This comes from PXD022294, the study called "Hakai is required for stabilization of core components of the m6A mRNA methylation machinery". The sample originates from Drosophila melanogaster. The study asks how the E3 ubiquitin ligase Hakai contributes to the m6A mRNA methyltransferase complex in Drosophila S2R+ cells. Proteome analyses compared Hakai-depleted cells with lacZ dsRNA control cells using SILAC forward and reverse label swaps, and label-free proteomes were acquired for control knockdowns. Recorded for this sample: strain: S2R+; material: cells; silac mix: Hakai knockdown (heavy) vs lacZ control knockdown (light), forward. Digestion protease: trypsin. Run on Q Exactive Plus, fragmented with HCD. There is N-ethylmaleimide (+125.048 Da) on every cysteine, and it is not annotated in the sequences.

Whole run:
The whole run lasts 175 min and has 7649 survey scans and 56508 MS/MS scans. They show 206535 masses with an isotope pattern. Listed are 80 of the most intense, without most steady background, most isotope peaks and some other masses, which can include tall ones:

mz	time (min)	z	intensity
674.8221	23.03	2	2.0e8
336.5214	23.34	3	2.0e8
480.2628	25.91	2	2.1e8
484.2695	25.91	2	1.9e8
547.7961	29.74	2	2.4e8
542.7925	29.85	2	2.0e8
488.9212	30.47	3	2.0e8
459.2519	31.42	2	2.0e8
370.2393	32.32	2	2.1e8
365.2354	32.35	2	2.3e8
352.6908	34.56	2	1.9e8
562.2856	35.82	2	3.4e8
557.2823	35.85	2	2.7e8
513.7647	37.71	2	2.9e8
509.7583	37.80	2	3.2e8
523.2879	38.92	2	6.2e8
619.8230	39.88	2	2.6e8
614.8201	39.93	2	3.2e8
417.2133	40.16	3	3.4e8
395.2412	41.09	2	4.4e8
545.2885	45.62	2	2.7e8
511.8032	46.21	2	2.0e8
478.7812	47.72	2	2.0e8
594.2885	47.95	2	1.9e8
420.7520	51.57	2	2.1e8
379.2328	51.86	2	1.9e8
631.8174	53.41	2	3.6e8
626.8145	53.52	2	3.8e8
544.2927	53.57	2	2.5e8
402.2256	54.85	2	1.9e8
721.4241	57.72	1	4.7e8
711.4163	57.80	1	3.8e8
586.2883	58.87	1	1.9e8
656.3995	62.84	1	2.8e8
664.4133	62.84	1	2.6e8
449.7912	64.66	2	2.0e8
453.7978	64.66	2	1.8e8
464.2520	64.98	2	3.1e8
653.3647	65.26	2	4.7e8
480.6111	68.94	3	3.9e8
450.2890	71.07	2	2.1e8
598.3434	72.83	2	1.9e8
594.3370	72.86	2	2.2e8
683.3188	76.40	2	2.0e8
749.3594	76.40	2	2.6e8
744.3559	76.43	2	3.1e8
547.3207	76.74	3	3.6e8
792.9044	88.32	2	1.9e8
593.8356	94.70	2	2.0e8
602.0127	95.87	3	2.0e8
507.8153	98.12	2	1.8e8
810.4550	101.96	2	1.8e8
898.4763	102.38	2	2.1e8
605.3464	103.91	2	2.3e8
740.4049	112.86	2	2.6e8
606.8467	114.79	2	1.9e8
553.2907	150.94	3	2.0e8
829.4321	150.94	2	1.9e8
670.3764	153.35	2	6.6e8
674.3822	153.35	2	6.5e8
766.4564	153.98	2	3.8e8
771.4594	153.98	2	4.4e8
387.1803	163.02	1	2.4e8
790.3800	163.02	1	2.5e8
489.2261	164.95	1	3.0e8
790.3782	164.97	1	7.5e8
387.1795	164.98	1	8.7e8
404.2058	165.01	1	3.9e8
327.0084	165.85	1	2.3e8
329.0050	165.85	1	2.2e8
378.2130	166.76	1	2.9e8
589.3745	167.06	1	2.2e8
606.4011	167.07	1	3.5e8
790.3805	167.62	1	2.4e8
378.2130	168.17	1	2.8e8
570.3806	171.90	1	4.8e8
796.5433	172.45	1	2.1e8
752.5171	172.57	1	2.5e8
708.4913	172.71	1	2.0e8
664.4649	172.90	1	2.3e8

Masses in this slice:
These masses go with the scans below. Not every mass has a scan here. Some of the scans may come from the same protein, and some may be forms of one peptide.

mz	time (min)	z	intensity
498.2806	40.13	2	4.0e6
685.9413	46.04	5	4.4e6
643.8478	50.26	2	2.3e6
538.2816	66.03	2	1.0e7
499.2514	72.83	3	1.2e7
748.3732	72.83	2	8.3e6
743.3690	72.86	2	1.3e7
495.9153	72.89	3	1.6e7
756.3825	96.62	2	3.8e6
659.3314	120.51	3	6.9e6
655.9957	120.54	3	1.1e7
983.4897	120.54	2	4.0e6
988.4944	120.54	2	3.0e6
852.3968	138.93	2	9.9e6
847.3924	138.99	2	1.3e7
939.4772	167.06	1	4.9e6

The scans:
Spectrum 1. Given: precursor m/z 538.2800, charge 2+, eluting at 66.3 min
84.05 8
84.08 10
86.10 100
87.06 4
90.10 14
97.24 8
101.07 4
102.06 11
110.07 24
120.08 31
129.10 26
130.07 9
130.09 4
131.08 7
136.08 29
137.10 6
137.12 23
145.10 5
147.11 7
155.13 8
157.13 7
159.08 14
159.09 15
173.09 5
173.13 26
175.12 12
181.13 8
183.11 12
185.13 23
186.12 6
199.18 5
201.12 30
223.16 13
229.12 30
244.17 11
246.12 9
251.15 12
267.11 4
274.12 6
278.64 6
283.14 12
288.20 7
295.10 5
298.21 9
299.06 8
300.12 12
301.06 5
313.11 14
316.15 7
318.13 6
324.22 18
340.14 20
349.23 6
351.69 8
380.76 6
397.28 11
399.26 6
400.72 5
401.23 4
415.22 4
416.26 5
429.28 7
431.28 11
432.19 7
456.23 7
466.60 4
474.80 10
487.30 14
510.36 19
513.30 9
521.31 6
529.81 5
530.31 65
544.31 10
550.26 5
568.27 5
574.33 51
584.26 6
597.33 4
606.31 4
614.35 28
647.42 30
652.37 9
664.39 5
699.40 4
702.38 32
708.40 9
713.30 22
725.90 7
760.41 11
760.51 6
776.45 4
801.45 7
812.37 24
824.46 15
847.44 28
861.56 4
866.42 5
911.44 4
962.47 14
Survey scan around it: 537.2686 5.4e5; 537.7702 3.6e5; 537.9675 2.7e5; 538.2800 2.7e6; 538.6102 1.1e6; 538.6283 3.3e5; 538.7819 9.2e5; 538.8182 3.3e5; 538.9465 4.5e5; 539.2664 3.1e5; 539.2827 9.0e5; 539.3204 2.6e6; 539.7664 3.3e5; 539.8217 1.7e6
Marked peaks: 175.12 (y1 +R); 288.20 (y2 +I); 416.26 (y3 +Q); 487.30 (y4 +A); 574.33 (y5 +S); 760.41 (y6 +W); 847.44 (y7 +S); 962.47 (y8 +D); 229.12 (b2 +LD); 316.15 (b3 +S); 415.22 (y7-H2O^2); 201.12 (a2); 432.19 (internal SWSA); 84.05 (imm(Q-NH3)); 86.10 (imm(L/I)); 101.07 (imm(Q)); 159.09 (imm(W))
Call: LDSWSAQIR
Estimated probability: 99%
Other possibilities: none
Protein: Carboxylic ester hydrolase (alpha-Est7, Q9VIB5)

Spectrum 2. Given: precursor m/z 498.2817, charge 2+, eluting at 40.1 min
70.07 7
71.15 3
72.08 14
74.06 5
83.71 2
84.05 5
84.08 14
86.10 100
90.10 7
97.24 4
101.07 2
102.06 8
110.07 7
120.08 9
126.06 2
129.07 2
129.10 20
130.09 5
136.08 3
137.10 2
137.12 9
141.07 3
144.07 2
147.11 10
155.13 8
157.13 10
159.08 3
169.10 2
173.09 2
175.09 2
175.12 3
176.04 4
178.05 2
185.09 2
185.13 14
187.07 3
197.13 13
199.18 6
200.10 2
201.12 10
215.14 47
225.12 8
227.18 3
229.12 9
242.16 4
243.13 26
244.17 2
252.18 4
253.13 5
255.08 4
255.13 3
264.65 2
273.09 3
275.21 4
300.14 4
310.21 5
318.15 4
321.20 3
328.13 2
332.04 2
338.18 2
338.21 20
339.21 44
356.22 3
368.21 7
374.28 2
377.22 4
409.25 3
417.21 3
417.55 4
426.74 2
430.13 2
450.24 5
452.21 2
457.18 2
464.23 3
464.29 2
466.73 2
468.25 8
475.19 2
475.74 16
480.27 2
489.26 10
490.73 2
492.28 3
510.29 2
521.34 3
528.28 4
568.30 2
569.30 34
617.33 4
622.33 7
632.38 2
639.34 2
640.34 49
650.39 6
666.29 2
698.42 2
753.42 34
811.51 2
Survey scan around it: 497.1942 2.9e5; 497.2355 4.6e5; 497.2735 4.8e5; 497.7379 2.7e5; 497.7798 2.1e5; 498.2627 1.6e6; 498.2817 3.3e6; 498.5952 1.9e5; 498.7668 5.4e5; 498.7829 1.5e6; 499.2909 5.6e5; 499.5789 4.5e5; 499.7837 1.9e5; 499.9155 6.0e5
Marked peaks: 155.13 (y1 +K[Label:13C(6)15N(2)]); 242.16 (y2 +S); 339.21 (y3 +P); 468.25 (y4 +E); 569.30 (y5 +T); 640.34 (y6 +A); 753.42 (y7 +L); 377.22 (y7^2); 243.13 (b2 +EL); 356.22 (b3 +L); 137.12 (y1-H2O); 321.20 (y3-H2O); 450.24 (y4-H2O); 622.33 (y6-H2O); 368.21 (y7-H2O^2); 225.12 (b2-H2O); 338.21 (b3-H2O); 409.25 (b4-H2O); 510.29 (b5-H2O); 639.34 (b6-H2O); 102.06 (a1); 215.14 (a2); 157.13 (internal LA-CO); 173.09 (internal AT); 185.09 (internal PS); 185.13 (internal LA); 199.18 (internal LL-CO); 227.18 (internal LL); 70.07 (imm(P)); 74.06 (imm(T)); 84.05 (imm(E-H2O)); 86.10 (imm(L/I))
Call: ELLATEPSK[Label:13C(6)15N(2)]
Estimated probability: 99%
Other possibilities: none
Protein: Carboxylic ester hydrolase (alpha-Est7, Q9VIB5)

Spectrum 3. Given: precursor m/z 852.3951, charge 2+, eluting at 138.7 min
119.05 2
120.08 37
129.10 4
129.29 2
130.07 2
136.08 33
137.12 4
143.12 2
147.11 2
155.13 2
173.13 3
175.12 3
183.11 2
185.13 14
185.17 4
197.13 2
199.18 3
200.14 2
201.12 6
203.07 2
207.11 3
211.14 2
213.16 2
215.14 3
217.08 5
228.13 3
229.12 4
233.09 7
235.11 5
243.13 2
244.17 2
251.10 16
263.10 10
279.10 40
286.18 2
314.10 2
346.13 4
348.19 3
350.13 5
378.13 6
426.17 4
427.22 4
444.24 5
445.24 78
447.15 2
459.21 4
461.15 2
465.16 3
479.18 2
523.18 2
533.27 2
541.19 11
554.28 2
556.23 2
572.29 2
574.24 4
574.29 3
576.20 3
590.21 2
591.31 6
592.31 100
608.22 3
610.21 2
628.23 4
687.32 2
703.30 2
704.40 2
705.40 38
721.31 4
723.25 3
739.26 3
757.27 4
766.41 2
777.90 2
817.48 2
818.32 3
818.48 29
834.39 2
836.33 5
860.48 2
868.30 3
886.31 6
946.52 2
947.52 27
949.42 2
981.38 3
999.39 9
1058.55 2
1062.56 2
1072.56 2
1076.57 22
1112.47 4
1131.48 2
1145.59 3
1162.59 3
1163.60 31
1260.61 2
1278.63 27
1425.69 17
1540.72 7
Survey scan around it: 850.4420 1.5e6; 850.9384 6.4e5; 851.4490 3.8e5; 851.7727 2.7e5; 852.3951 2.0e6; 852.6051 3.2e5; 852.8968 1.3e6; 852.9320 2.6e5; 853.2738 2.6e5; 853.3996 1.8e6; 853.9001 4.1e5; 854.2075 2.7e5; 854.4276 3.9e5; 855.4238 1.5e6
Marked peaks: 185.13 (y1 +R[Label:13C(6)15N(4)]); 348.19 (y2 +Y); 445.24 (y3 +P); 592.31 (y4 +F); 705.40 (y5 +I); 818.48 (y6 +L); 947.52 (y7 +E); 1076.57 (y8 +E); 1163.60 (y9 +S); 1278.63 (y10 +D); 1425.69 (y11 +F); 1540.72 (y12 +D); 279.10 (b2 +YD); 426.17 (b3 +F); 541.19 (b4 +D); 628.23 (b5 +S); 757.27 (b6 +E); 886.31 (b7 +E); 999.39 (b8 +L); 1112.47 (b9 +I); 1058.55 (y8-H2O); 1145.59 (y9-H2O); 1260.61 (y10-H2O); 523.18 (b4-H2O); 610.21 (b5-H2O); 739.26 (b6-H2O); 868.30 (b7-H2O); 981.38 (b8-H2O); 251.10 (a2); 203.07 (internal DS); 215.14 (internal EL-CO); 217.08 (internal SE); 235.11 (internal DF-CO); 243.13 (internal EL); 263.10 (internal DF); 346.13 (internal SEE); 350.13 (internal FDS); 378.13 (internal DFD); 459.21 (internal SEEL); 461.15 (internal DSEE); 465.16 (internal DFDS); 479.18 (internal FDSE); 120.08 (imm(F)); 136.08 (imm(Y))
Call: YDFDSEELIFPYR[Label:13C(6)15N(4)]
Estimated probability: 99%
Other possibilities: none
Protein: Carboxylic ester hydrolase (alpha-Est7, Q9VIB5)

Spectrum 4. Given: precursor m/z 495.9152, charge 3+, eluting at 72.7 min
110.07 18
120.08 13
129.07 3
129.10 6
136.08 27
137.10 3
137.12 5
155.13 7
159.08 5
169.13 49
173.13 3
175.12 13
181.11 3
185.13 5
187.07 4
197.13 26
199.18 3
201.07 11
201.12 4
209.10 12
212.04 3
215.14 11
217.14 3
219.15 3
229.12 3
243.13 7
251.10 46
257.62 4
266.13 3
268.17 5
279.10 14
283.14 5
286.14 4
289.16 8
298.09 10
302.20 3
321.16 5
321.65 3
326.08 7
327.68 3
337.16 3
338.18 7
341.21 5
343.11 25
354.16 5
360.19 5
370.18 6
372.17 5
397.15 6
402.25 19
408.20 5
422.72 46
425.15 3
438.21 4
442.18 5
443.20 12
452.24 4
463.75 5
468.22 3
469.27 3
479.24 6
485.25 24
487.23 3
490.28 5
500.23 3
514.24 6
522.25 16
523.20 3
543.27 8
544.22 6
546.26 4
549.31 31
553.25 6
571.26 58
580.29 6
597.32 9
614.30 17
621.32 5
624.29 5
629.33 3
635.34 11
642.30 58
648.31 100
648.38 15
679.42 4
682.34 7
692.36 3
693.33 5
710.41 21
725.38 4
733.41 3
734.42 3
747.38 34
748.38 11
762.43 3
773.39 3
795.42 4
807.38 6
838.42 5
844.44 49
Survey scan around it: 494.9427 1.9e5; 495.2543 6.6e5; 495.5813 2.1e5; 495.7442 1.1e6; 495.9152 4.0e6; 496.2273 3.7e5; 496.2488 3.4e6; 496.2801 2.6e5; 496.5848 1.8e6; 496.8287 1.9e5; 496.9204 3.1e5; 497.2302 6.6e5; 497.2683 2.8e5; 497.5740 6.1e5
Marked peaks: 175.12 (y1 +R); 338.18 (y2 +Y); 485.25 (y3 +F); 648.31 (y4 +Y); 747.38 (y5 +V); 844.44 (y6 +P); 422.72 (y6^2); 209.10 (b2 +HA); 372.17 (b3 +Y); 443.20 (b4 +A); 514.24 (b5 +A); 257.62 (b5^2); 571.26 (b6 +G); 286.14 (b6^2); 642.30 (b7 +A); 321.65 (b7^2); 370.18 (b8^2 +P); 838.42 (b9 +V); 321.16 (y2-NH3); 468.22 (y3-NH3); 354.16 (b3-H2O); 553.25 (b6-H2O); 624.29 (b7-H2O); 181.11 (a2); 543.27 (a6); 614.30 (a7); 129.07 (internal AG); 169.13 (internal PV-CO); 197.13 (internal PV); 268.17 (internal APV); 360.19 (internal PVY); 110.07 (imm(H)); 120.08 (imm(F)); 136.08 (imm(Y))
Call: HAYAAGAPVYFYR
Estimated probability: 99%
Other possibilities: none
Protein: Carboxylic ester hydrolase (alpha-Est7, Q9VIB5)
Looks chimeric with: CNVFINR, charge 2, m/z 495.75; its peaks: 289.16 (y2); 343.11 (b2); 402.25 (y3); 442.18 (b3); 549.31 (y4); 648.38 (y5); 762.43 (y6)

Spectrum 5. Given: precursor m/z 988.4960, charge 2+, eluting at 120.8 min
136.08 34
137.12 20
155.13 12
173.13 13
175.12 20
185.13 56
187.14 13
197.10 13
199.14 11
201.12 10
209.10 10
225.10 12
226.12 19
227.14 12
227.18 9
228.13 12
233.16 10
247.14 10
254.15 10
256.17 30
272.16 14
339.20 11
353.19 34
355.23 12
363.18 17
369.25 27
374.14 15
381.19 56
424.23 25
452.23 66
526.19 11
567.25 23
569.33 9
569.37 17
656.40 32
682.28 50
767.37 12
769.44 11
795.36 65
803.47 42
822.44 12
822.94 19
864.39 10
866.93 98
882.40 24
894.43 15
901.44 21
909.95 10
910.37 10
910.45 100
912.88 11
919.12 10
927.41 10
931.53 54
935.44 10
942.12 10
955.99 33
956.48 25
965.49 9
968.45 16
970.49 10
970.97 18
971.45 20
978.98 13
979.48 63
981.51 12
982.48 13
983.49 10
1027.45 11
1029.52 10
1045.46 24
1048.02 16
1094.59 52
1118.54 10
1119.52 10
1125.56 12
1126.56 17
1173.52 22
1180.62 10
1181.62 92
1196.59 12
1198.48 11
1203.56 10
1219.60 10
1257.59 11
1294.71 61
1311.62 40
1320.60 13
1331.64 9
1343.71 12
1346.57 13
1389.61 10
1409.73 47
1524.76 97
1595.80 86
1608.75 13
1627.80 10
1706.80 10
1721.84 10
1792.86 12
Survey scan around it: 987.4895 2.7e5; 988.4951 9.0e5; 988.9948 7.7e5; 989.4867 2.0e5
Marked peaks: 185.13 (y1 +R[Label:13C(6)15N(4)]); 256.17 (y2 +A); 369.25 (y3 +L); 569.37 (y5 +SL); 656.40 (y6 +S); 803.47 (y7 +F); 931.53 (y8 +Q); 1094.59 (y9 +Y); 1181.62 (y10 +S); 1294.71 (y11 +L); 1409.73 (y12 +D); 1524.76 (y13 +D); 1595.80 (y14 +A); 866.93 (y15^2 +H); 910.45 (y16^2 +S); 381.19 (b4); 452.23 (b5 +A); 567.25 (b6 +D); 682.28 (b7 +D); 795.36 (b8 +L); 882.40 (b9 +S); 1045.46 (b10 +Y); 1173.52 (b11 +Q); 1320.60 (b12 +F); 901.44 (y16-H2O^2); 226.12 (b3-H2O); 363.18 (b4-H2O); 864.39 (b9-H2O); 1027.45 (b10-H2O); 1389.61 (b13-H2O); 353.19 (a4); 424.23 (a5); 767.37 (a8); 979.48 (parent-H2O^2); 173.13 (internal LS-CO); 197.10 (internal SH-CO); 201.12 (internal LS); 209.10 (internal HA); 225.10 (internal SH); 227.18 (internal LL); 136.08 (imm(Y))
Call: GVSHADDLSYQFSSLLAR[Label:13C(6)15N(4)]
Estimated probability: 99%
Other possibilities: none
Protein: Carboxylic ester hydrolase (alpha-Est7, Q9VIB5)

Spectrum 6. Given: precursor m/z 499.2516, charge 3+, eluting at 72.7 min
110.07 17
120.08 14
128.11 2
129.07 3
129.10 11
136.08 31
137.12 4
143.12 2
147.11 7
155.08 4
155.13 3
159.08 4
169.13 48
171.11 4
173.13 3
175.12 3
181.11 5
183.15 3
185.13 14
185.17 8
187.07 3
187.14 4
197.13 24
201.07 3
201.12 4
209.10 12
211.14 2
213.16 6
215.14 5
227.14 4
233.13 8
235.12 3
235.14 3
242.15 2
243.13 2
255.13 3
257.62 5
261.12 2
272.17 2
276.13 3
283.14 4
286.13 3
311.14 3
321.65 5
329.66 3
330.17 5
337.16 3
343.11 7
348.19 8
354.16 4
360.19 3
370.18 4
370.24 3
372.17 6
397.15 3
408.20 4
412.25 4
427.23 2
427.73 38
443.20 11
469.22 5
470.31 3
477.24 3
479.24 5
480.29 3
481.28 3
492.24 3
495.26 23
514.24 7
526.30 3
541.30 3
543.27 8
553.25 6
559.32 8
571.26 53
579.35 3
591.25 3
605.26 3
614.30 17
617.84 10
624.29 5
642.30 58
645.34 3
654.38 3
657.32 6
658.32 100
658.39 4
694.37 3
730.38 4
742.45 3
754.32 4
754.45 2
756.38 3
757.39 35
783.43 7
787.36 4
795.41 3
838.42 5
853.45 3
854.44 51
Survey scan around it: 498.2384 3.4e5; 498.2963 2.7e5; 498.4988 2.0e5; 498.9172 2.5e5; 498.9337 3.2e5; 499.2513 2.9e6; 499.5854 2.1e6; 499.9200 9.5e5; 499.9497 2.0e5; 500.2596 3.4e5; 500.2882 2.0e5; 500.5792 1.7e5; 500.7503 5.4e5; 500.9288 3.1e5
Relative to scan 4, this peptide measures about 10.01 Da heavier. The peaks in common include that scan's b5, b5^2, b6, b6^2, b7, b7^2, b8^2 and b9. Moved by the same mass: that scan's y1 to 185.13, y2 to 348.19, y3 to 495.26, y4 to 658.32, y5 to 757.39.
Marked peaks: 185.13 (y1 +R[Label:13C(6)15N(4)]); 348.19 (y2 +Y); 495.26 (y3 +F); 658.32 (y4 +Y); 329.66 (y4^2); 757.39 (y5 +V); 854.44 (y6 +P); 427.73 (y6^2); 209.10 (b2 +HA); 372.17 (b3 +Y); 443.20 (b4 +A); 514.24 (b5 +A); 257.62 (b5^2); 571.26 (b6 +G); 286.13 (b6^2); 642.30 (b7 +A); 321.65 (b7^2); 370.18 (b8^2 +P); 838.42 (b9 +V); 354.16 (b3-H2O); 553.25 (b6-H2O); 624.29 (b7-H2O); 492.24 (b10-H2O^2); 181.11 (a2); 543.27 (a6); 614.30 (a7); 129.07 (internal AG); 169.13 (internal PV-CO); 197.13 (internal PV); 283.14 (internal YF-CO); 311.14 (internal YF); 360.19 (internal PVY); 110.07 (imm(H)); 120.08 (imm(F)); 136.08 (imm(Y))
Call: HAYAAGAPVYFYR[Label:13C(6)15N(4)]
Estimated probability: 99%
Other possibilities: none
Protein: Carboxylic ester hydrolase (alpha-Est7, Q9VIB5)

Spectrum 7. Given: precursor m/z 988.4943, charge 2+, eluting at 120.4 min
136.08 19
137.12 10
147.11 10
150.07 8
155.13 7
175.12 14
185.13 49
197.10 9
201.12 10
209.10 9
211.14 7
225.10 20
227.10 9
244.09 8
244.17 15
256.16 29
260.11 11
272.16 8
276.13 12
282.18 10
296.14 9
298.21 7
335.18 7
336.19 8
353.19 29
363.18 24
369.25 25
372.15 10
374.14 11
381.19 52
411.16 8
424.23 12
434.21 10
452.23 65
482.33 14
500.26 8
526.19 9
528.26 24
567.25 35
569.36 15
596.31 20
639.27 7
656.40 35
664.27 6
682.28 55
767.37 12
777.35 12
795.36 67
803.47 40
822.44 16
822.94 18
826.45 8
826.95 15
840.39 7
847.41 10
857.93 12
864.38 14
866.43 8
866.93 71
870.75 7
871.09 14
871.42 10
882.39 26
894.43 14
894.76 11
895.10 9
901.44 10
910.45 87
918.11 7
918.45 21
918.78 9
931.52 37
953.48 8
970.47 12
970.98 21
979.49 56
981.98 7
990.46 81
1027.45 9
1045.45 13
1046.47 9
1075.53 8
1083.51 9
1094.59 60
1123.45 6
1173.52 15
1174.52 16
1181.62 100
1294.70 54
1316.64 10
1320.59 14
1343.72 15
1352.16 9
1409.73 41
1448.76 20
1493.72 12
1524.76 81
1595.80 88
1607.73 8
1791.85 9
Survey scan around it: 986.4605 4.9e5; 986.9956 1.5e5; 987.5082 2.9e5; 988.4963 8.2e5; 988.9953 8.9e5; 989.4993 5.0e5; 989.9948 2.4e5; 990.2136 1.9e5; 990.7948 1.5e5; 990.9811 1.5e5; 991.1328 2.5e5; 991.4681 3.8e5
Same precursor as scan 5 and at about the same time. Shared peaks include that scan's y9, y10, y11, y12, y13, y14, y15^2 and y16^2.
Marked peaks: 185.13 (y1 +R[Label:13C(6)15N(4)]); 256.16 (y2 +A); 369.25 (y3 +L); 482.33 (y4 +L); 569.36 (y5 +S); 656.40 (y6 +S); 803.47 (y7 +F); 931.52 (y8 +Q); 1094.59 (y9 +Y); 1181.62 (y10 +S); 1294.70 (y11 +L); 1409.73 (y12 +D); 1524.76 (y13 +D); 1595.80 (y14 +A); 866.93 (y15^2 +H); 910.45 (y16^2 +S); 381.19 (b4); 452.23 (b5 +A); 567.25 (b6 +D); 682.28 (b7 +D); 795.36 (b8 +L); 882.39 (b9 +S); 1045.45 (b10 +Y); 1173.52 (b11 +Q); 1320.59 (b12 +F); 1607.73 (b15 +SSL); 1791.85 (b17 +LA); 857.93 (y15-H2O^2); 901.44 (y16-H2O^2); 363.18 (b4-H2O); 434.21 (b5-H2O); 664.27 (b7-H2O); 777.35 (b8-H2O); 864.38 (b9-H2O); 1027.45 (b10-H2O); 353.19 (a4); 424.23 (a5); 767.37 (a8); 979.49 (parent-H2O^2); 197.10 (internal SH-CO); 201.12 (internal LS); 209.10 (internal HA); 225.10 (internal SH); 276.13 (internal QF); 296.14 (internal SHA); 298.21 (internal LLA); 411.16 (internal SHAD); 136.08 (imm(Y)); 1174.52 (b11 13C)
Call: GVSHADDLSYQFSSLLAR[Label:13C(6)15N(4)]
Estimated probability: 99%
Other possibilities: none
Protein: Carboxylic ester hydrolase (alpha-Est7, Q9VIB5)

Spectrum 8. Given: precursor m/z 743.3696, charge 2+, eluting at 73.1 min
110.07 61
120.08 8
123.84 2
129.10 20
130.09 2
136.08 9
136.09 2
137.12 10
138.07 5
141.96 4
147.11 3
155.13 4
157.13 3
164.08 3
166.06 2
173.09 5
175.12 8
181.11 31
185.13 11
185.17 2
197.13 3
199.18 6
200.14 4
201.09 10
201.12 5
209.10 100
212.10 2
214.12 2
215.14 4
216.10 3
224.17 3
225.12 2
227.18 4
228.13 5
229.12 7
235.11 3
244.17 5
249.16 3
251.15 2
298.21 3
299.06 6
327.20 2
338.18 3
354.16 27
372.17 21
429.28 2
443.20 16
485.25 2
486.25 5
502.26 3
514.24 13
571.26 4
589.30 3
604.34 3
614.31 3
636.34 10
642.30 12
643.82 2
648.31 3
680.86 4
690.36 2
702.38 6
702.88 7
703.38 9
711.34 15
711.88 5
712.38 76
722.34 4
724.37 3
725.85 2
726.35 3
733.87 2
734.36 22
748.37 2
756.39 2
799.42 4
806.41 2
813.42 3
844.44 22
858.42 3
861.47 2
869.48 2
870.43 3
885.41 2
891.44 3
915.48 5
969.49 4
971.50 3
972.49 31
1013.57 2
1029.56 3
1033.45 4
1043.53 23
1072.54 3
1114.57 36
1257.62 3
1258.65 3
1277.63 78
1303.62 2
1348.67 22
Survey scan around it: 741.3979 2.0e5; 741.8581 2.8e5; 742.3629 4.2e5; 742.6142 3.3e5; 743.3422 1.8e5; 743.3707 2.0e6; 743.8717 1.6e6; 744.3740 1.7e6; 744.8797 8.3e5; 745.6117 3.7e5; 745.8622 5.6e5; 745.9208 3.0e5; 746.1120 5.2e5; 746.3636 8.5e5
The same neutral mass as scan 4, at another charge and at about the same time. Shared peaks include scan 4's b5, b6, b7, y1, y2, y3, y4 and y6.
Marked peaks: 175.12 (y1 +R); 338.18 (y2 +Y); 485.25 (y3 +F); 648.31 (y4 +Y); 844.44 (y6 +PV); 915.48 (y7 +A); 972.49 (y8 +G); 1043.53 (y9 +A); 1114.57 (y10 +A); 1277.63 (y11 +Y); 1348.67 (y12 +A); 209.10 (b2 +HA); 372.17 (b3 +Y); 443.20 (b4 +A); 514.24 (b5 +A); 571.26 (b6 +G); 642.30 (b7 +A); 354.16 (b3-H2O); 181.11 (a2); 486.25 (a5); 614.31 (a7); 734.36 (parent-H2O^2); 197.13 (internal PV); 235.11 (internal AY); 110.07 (imm(H)); 120.08 (imm(F)); 136.08 (imm(Y))
Call: HAYAAGAPVYFYR
Estimated probability: 99%
Other possibilities: none
Protein: Carboxylic ester hydrolase (alpha-Est7, Q9VIB5)

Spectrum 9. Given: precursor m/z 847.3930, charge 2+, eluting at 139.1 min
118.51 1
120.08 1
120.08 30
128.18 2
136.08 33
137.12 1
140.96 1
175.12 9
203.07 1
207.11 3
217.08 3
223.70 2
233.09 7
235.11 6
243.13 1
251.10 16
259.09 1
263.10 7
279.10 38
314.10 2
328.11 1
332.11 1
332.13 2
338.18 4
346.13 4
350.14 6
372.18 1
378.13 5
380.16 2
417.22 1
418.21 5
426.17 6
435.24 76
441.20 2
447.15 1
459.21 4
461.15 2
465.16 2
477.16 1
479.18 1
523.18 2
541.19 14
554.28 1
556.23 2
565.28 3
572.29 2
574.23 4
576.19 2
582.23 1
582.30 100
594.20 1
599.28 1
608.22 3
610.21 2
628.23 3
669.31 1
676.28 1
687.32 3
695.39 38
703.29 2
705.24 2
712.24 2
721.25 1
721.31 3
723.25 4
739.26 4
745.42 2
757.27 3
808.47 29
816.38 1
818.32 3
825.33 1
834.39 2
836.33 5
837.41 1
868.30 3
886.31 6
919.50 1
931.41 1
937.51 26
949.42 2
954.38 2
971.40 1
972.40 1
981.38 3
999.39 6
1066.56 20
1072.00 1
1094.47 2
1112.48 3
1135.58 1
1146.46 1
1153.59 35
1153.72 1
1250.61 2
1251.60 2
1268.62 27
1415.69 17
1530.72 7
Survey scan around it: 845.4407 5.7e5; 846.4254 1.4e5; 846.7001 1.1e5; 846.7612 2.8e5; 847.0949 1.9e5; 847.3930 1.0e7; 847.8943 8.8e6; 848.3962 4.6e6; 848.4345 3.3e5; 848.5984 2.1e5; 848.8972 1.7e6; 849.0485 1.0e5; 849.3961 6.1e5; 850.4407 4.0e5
Relative to scan 3, the neutral mass is about 10.00 Da lighter. Recurring here: that scan's b2, b3, b4, b5, b6, b7, b8 and b9. Moved by the same mass: that scan's y1 to 175.12, y2 to 338.18, y3 to 435.24, y4 to 582.30, y5 to 695.39.
Marked peaks: 175.12 (y1 +R); 338.18 (y2 +Y); 435.24 (y3 +P); 582.30 (y4 +F); 695.39 (y5 +I); 808.47 (y6 +L); 937.51 (y7 +E); 1066.56 (y8 +E); 1153.59 (y9 +S); 1268.62 (y10 +D); 1415.69 (y11 +F); 1530.72 (y12 +D); 279.10 (b2 +YD); 426.17 (b3 +F); 541.19 (b4 +D); 628.23 (b5 +S); 757.27 (b6 +E); 886.31 (b7 +E); 999.39 (b8 +L); 1112.48 (b9 +I); 417.22 (y3-H2O); 418.21 (y3-NH3); 565.28 (y4-NH3); 919.50 (y7-H2O); 1135.58 (y9-H2O); 1250.61 (y10-H2O); 1251.60 (y10-NH3); 523.18 (b4-H2O); 610.21 (b5-H2O); 739.26 (b6-H2O); 868.30 (b7-H2O); 981.38 (b8-H2O); 1094.47 (b9-H2O); 251.10 (a2); 971.40 (a8); 203.07 (internal DS); 217.08 (internal SE); 235.11 (internal DF-CO); 243.13 (internal EL); 259.09 (internal EE); 263.10 (internal DF); 314.10 (internal DSE-H2O); 328.11 (internal SEE-H2O); 332.11 (internal DSE); 332.13 (internal FDS-H2O); 346.13 (internal SEE); 350.14 (internal FDS); 372.18 (internal EEL); 378.13 (internal DFD); 459.21 (internal SEEL); 461.15 (internal DSEE); 465.16 (internal DFDS); 479.18 (internal FDSE); 120.08 (imm(F)); 136.08 (imm(Y)); 972.40 (a8 13C)
Call: YDFDSEELIFPYR
Estimated probability: 99%
Other possibilities: none
Protein: Carboxylic ester hydrolase (alpha-Est7, Q9VIB5)

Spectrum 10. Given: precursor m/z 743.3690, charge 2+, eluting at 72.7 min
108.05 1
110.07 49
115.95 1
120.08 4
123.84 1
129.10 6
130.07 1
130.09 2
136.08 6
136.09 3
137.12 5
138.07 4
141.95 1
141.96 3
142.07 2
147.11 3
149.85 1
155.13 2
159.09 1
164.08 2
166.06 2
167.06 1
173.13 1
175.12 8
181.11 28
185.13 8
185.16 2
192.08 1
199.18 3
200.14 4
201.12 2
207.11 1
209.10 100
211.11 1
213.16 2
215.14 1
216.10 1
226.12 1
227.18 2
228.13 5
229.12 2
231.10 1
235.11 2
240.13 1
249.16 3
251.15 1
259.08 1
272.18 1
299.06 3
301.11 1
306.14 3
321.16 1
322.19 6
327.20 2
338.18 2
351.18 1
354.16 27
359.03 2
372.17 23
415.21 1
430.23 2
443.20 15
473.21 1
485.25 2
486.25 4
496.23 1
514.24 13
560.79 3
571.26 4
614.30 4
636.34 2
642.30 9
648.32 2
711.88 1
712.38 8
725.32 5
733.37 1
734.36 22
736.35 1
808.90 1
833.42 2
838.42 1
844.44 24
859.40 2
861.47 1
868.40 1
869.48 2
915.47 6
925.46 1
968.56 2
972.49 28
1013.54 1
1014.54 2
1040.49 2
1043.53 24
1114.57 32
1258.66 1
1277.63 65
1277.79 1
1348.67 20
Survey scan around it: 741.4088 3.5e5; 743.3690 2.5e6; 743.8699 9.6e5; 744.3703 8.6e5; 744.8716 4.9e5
Same neutral mass as scan 4, at another charge and at about the same time. Recurring here: that scan's b6, b7, b9, y1, y2, y3, y4 and y6.
Marked peaks: 175.12 (y1 +R); 338.18 (y2 +Y); 485.25 (y3 +F); 648.32 (y4 +Y); 844.44 (y6 +PV); 915.47 (y7 +A); 972.49 (y8 +G); 1043.53 (y9 +A); 1114.57 (y10 +A); 1277.63 (y11 +Y); 1348.67 (y12 +A); 209.10 (b2 +HA); 372.17 (b3 +Y); 443.20 (b4 +A); 514.24 (b5 +A); 571.26 (b6 +G); 642.30 (b7 +A); 838.42 (b9 +PV); 321.16 (y2-NH3); 354.16 (b3-H2O); 496.23 (b5-H2O); 181.11 (a2); 415.21 (a4); 486.25 (a5); 614.30 (a7); 734.36 (parent-H2O^2); 207.11 (internal AY-CO); 226.12 (internal GAP); 235.11 (internal AY); 306.14 (internal AYA); 110.07 (imm(H)); 120.08 (imm(F)); 136.08 (imm(Y))
Call: HAYAAGAPVYFYR
Estimated probability: 99%
Other possibilities: none
Protein: Carboxylic ester hydrolase (alpha-Est7, Q9VIB5)

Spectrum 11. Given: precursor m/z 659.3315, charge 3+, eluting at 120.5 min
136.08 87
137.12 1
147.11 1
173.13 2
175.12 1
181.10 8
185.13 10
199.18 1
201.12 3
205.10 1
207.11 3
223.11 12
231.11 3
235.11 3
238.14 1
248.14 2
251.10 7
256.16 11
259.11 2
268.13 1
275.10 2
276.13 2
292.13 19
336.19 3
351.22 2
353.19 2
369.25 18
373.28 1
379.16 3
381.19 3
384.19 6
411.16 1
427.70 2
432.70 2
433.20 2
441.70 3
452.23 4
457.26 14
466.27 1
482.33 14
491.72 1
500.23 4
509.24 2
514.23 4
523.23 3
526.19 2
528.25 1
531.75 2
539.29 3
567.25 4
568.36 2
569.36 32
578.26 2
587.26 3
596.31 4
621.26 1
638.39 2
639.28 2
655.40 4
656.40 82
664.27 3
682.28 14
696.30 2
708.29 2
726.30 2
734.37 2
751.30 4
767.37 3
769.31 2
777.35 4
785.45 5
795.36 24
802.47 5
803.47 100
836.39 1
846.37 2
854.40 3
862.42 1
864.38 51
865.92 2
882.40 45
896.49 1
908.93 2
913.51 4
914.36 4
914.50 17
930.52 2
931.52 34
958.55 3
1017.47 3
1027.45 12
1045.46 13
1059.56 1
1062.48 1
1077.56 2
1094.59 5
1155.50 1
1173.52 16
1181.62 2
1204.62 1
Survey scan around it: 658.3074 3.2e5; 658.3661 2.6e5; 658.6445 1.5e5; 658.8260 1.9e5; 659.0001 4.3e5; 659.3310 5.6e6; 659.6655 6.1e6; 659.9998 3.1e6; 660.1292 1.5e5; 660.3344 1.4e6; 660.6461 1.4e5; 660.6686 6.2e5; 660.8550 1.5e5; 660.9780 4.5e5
Same neutral mass as scan 7, at another charge and at about the same time. Recurring here: scan 7's y3, y4, y5, y6, y7, y8, y9 and y10.
Marked peaks: 185.13 (y1 +R[Label:13C(6)15N(4)]); 256.16 (y2 +A); 369.25 (y3 +L); 482.33 (y4 +L); 569.36 (y5 +S); 656.40 (y6 +S); 803.47 (y7 +F); 931.52 (y8 +Q); 466.27 (y8^2); 1094.59 (y9 +Y); 1181.62 (y10 +S); 381.19 (b4); 452.23 (b5 +A); 567.25 (b6 +D); 682.28 (b7 +D); 795.36 (b8 +L); 882.40 (b9 +S); 441.70 (b9^2); 1045.46 (b10 +Y); 523.23 (b10^2); 1173.52 (b11 +Q); 587.26 (b11^2); 638.39 (y6-H2O); 785.45 (y7-H2O); 913.51 (y8-H2O); 914.50 (y8-NH3); 457.26 (y8-H2O^2); 1077.56 (y9-NH3); 539.29 (y9-NH3^2); 664.27 (b7-H2O); 777.35 (b8-H2O); 864.38 (b9-H2O); 432.70 (b9-H2O^2); 1027.45 (b10-H2O); 514.23 (b10-H2O^2); 1155.50 (b11-H2O); 578.26 (b11-H2O^2); 353.19 (a4); 767.37 (a8); 854.40 (a9); 1017.47 (a10); 173.13 (internal LS-CO); 201.12 (internal LS); 207.11 (internal FS-CO); 223.11 (internal SY-CO); 235.11 (internal FS); 248.14 (internal QF-CO); 251.10 (internal SY); 276.13 (internal QF); 292.13 (internal YQ); 379.16 (internal SYQ); 411.16 (internal SHAD); 136.08 (imm(Y)); 433.20 (b9-H2O^2 13C)
Call: GVSHADDLSYQFSSLLAR[Label:13C(6)15N(4)]
Estimated probability: 99%
Other possibilities: none
Protein: Carboxylic ester hydrolase (alpha-Est7, Q9VIB5)

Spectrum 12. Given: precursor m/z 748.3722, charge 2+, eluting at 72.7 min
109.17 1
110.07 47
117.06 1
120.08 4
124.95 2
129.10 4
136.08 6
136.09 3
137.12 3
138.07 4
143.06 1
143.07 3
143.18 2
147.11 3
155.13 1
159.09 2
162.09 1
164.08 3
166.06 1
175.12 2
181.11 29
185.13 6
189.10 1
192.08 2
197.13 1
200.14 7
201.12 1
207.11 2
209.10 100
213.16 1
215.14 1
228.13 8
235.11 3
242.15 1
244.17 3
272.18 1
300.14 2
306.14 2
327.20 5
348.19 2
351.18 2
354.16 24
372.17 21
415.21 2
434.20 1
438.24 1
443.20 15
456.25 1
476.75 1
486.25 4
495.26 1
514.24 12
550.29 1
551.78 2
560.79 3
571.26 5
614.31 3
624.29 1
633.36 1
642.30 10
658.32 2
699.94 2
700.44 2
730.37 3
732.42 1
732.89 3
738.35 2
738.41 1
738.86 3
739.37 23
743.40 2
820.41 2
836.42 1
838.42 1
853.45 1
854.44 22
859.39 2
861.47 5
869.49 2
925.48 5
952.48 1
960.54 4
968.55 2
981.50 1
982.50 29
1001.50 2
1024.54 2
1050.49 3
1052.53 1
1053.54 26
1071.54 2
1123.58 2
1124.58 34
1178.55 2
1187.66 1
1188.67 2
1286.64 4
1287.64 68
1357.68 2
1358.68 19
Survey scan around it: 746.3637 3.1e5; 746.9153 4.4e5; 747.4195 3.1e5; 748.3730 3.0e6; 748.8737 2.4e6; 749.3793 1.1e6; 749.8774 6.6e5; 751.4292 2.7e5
Same neutral mass as scan 6, in a different charge state and at about the same time. Shared peaks include that scan's b6, b7, b9, y1, y2, y3, y4 and y6.
Marked peaks: 185.13 (y1 +R[Label:13C(6)15N(4)]); 348.19 (y2 +Y); 495.26 (y3 +F); 658.32 (y4 +Y); 854.44 (y6 +PV); 925.48 (y7 +A); 982.50 (y8 +G); 1053.54 (y9 +A); 1124.58 (y10 +A); 1287.64 (y11 +Y); 1358.68 (y12 +A); 209.10 (b2 +HA); 372.17 (b3 +Y); 443.20 (b4 +A); 514.24 (b5 +A); 571.26 (b6 +G); 642.30 (b7 +A); 838.42 (b9 +PV); 354.16 (b3-H2O); 624.29 (b7-H2O); 820.41 (b9-H2O); 181.11 (a2); 415.21 (a4); 486.25 (a5); 614.31 (a7); 197.13 (internal PV); 207.11 (internal AY-CO); 235.11 (internal AY); 306.14 (internal AYA); 110.07 (imm(H)); 120.08 (imm(F)); 136.08 (imm(Y))
Call: HAYAAGAPVYFYR[Label:13C(6)15N(4)]
Estimated probability: 99%
Other possibilities: none
Protein: Carboxylic ester hydrolase (alpha-Est7, Q9VIB5)

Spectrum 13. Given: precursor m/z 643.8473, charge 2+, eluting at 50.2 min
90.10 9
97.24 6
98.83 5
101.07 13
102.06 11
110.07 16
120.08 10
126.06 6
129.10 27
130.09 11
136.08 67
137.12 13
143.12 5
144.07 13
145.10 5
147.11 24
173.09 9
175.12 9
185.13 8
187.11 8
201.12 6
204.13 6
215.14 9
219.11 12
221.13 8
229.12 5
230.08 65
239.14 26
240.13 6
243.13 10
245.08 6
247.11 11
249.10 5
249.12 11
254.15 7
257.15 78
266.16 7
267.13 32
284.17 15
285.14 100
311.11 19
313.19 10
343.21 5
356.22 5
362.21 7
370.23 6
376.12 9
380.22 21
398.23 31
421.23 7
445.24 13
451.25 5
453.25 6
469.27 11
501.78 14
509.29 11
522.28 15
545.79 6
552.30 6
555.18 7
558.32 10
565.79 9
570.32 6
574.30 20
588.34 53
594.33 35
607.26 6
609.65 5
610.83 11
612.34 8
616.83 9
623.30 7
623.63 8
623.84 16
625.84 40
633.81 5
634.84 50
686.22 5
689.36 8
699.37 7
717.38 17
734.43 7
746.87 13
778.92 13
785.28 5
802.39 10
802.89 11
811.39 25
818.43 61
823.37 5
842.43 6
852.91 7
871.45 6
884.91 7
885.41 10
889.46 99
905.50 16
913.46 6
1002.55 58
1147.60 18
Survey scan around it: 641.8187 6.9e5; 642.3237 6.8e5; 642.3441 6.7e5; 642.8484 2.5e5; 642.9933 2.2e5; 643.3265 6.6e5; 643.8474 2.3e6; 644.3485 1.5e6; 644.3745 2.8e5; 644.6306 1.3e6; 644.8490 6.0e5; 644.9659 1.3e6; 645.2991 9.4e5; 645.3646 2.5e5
Marked peaks: 147.11 (y1 +K); 588.34 (y5); 717.38 (y6 +E); 818.43 (y7 +T); 889.46 (y8 +A); 445.24 (y8^2); 1002.55 (y9 +L); 501.78 (y9^2); 558.32 (y10^2 +L); 285.14 (b2 +[Acetyl]-EL); 398.23 (b3 +L); 469.27 (b4 +A); 129.10 (y1-H2O); 130.09 (y1-NH3); 871.45 (y8-H2O); 267.13 (b2-H2O); 380.22 (b3-H2O); 451.25 (b4-H2O); 552.30 (b5-H2O); 144.07 (a1); 257.15 (a2); 370.23 (a3); 634.84 (parent-H2O^2); 145.10 (internal AT-CO); 173.09 (internal AT); 185.13 (internal LA); 313.19 (internal PSK); 102.06 (imm(E))
Call: [Acetyl]-ELLATEPSKEK
Estimated probability: 40%
Other possibilities: another sequence or form 60%
Protein: Carboxylic ester hydrolase (alpha-Est7, Q9VIB5), if the peptide is right

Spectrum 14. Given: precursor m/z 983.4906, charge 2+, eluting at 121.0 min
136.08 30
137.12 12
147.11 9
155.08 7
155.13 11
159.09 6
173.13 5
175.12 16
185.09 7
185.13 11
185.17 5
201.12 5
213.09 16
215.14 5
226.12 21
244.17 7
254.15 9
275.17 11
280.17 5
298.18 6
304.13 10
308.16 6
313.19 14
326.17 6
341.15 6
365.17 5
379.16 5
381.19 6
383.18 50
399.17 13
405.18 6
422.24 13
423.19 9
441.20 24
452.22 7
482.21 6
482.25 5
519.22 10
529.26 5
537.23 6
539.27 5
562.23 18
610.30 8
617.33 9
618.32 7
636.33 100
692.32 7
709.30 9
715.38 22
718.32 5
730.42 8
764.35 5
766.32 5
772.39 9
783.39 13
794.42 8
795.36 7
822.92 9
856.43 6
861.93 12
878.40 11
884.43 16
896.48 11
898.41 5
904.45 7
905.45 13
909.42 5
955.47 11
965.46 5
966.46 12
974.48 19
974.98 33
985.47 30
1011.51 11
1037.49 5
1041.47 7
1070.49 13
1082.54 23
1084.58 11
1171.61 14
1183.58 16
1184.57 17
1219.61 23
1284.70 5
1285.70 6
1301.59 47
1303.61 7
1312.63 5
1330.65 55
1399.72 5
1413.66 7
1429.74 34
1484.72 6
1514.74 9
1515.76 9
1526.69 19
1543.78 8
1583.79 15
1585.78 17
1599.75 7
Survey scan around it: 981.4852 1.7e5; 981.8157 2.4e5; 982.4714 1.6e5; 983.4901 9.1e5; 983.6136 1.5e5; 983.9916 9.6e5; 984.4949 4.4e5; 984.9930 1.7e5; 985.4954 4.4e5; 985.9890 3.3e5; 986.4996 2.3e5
Relative to scan 11, this peptide measures about 10.01 Da lighter. The peaks in common include that scan's b4, b5 and b8. Shifted by that mass: that scan's y1 to 175.12, y9 to 1084.58, y10 to 1171.61.
Marked peaks: 175.12 (y1 +R); 1084.58 (y9); 1171.61 (y10 +S); 1284.70 (y11 +L); 1399.72 (y12 +D); 1514.74 (y13 +D); 1585.78 (y14 +A); 861.93 (y15^2 +H); 381.19 (b4); 452.22 (b5 +A); 795.36 (b8 +DDL); 226.12 (b3-H2O); 974.48 (parent-H2O^2); 974.98 (parent-NH3^2); 136.08 (imm(Y)); 1285.70 (y11 13C); 1515.76 (y13 13C)
Call: GVSHADDLSYQFSSLLAR
Estimated probability: 99%
Other possibilities: none
Protein: Carboxylic ester hydrolase (alpha-Est7, Q9VIB5)

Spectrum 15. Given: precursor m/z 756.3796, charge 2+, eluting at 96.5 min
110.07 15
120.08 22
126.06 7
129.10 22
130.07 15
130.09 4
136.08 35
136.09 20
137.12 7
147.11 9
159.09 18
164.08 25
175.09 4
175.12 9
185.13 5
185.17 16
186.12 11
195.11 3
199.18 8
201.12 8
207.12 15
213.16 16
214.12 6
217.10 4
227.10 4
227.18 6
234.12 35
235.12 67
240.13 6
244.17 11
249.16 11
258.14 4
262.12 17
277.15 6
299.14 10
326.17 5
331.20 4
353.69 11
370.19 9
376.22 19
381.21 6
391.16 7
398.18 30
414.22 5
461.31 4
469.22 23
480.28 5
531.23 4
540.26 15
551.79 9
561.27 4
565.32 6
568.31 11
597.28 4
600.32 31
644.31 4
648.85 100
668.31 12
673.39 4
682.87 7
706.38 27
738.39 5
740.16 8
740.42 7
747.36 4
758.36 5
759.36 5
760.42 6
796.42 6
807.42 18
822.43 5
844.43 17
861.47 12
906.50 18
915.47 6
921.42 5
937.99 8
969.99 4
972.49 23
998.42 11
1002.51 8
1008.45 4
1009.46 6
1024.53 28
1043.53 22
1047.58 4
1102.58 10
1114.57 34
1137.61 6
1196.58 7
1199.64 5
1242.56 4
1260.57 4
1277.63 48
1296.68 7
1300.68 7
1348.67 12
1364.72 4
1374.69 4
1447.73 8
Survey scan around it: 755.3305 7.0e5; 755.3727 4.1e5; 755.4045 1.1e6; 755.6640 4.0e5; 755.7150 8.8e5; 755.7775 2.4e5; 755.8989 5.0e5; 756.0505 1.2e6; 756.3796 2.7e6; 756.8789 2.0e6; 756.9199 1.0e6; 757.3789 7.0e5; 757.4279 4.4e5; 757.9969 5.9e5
Against scan 8, this peptide measures about 26.02 Da heavier. Shared peaks include scan 8's y1, y6, y7, y8, y9, y10, y11 and y12. Moved by the same mass: that scan's b2 to 235.12, b3 to 398.18, b4 to 469.22, b5 to 540.26, b6 to 597.28.
Marked peaks: 175.12 (y1 +R); 844.43 (y6); 915.47 (y7 +A); 972.49 (y8 +G); 1043.53 (y9 +A); 1114.57 (y10 +A); 1277.63 (y11 +Y); 1348.67 (y12 +A); 164.08 (b1 +[Delta:H(2)C(2)]-H); 235.12 (b2 +A); 398.18 (b3 +Y); 469.22 (b4 +A); 540.26 (b5 +A); 597.28 (b6 +G); 668.31 (b7 +A); 136.09 (a1); 207.12 (a2); 370.19 (a3); 747.36 (parent-H2O^2); 110.07 (imm(H)); 120.08 (imm(F)); 136.08 (imm(Y))
Call: [Delta:H(2)C(2)]-HAYAAGAPVYFYR
Estimated probability: 80%
Other possibilities: another sequence or form 20%
Protein: Carboxylic ester hydrolase (alpha-Est7, Q9VIB5), if the peptide is right

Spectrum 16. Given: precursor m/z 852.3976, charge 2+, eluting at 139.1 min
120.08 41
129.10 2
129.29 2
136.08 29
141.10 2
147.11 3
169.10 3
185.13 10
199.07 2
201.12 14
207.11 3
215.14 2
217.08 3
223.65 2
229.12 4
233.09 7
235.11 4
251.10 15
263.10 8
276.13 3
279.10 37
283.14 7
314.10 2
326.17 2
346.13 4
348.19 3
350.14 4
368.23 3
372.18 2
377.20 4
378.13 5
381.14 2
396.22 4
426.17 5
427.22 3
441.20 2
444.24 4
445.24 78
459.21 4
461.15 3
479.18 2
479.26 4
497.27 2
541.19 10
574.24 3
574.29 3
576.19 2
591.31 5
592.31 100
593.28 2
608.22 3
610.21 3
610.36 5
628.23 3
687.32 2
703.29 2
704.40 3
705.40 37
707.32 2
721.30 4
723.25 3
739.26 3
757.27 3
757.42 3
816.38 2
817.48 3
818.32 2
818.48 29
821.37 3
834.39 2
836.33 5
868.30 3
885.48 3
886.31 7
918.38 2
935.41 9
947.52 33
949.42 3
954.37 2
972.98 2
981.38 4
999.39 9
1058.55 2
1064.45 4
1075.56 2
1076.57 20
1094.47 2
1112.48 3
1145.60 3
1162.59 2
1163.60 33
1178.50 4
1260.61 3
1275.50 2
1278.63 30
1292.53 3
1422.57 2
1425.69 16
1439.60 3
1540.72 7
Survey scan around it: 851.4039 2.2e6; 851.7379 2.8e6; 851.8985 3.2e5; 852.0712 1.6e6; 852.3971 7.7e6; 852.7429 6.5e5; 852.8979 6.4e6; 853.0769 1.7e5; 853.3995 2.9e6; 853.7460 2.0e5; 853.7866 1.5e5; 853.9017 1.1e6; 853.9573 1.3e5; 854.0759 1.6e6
The same precursor as scan 3 and at about the same time. Recurring here: that scan's y5, y6, y7, y8, y9, y10, y11 and y12.
Marked peaks: 185.13 (y1 +R[Label:13C(6)15N(4)]); 348.19 (y2 +Y); 445.24 (y3 +P); 592.31 (y4 +F); 705.40 (y5 +I); 818.48 (y6 +L); 947.52 (y7 +E); 1076.57 (y8 +E); 1163.60 (y9 +S); 1278.63 (y10 +D); 1425.69 (y11 +F); 1540.72 (y12 +D); 279.10 (b2 +YD); 426.17 (b3 +F); 541.19 (b4 +D); 628.23 (b5 +S); 757.27 (b6 +E); 886.31 (b7 +E); 999.39 (b8 +L); 1112.48 (b9 +I); 1058.55 (y8-H2O); 1260.61 (y10-H2O); 610.21 (b5-H2O); 739.26 (b6-H2O); 868.30 (b7-H2O); 981.38 (b8-H2O); 1094.47 (b9-H2O); 251.10 (a2); 199.07 (internal SE-H2O); 217.08 (internal SE); 235.11 (internal DF-CO); 263.10 (internal DF); 346.13 (internal SEE); 350.14 (internal FDS); 372.18 (internal EEL); 378.13 (internal DFD); 459.21 (internal SEEL); 461.15 (internal DSEE); 479.18 (internal FDSE); 120.08 (imm(F)); 136.08 (imm(Y))
Call: YDFDSEELIFPYR[Label:13C(6)15N(4)]
Estimated probability: 99%
Other possibilities: none
Protein: Carboxylic ester hydrolase (alpha-Est7, Q9VIB5)

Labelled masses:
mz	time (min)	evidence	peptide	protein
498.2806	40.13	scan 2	ELLATEPSK[Label:13C(6)15N(2)]	alpha-Est7
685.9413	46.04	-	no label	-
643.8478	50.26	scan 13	[Acetyl]-ELLATEPSKEK (only a guess)	alpha-Est7, if the peptide is right
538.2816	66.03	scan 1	LDSWSAQIR	alpha-Est7
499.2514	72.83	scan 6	HAYAAGAPVYFYR[Label:13C(6)15N(4)]	alpha-Est7
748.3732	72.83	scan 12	HAYAAGAPVYFYR[Label:13C(6)15N(4)]	alpha-Est7
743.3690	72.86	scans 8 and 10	HAYAAGAPVYFYR	alpha-Est7
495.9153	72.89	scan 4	HAYAAGAPVYFYR	alpha-Est7
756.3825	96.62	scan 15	[Delta:H(2)C(2)]-HAYAAGAPVYFYR (uncertain)	alpha-Est7, if the peptide is right
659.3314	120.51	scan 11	GVSHADDLSYQFSSLLAR[Label:13C(6)15N(4)]	alpha-Est7
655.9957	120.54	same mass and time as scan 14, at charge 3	GVSHADDLSYQFSSLLAR	alpha-Est7
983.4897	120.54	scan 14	GVSHADDLSYQFSSLLAR	alpha-Est7
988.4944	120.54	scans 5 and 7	GVSHADDLSYQFSSLLAR[Label:13C(6)15N(4)]	alpha-Est7
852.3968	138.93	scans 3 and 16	YDFDSEELIFPYR[Label:13C(6)15N(4)]	alpha-Est7
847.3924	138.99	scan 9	YDFDSEELIFPYR	alpha-Est7
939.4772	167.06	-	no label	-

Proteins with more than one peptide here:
- Scans 1, 2, 3, 4, 5, 6, 7, 8, 9, 10, 11, 12, 14 and 16: 5 peptides of Carboxylic ester hydrolase (alpha-Est7, Q9VIB5). These scans cover residues 380-388, 391-399, 434-459 and 469-486 of its 572 residues. Scans 13 and 15 may belong here too.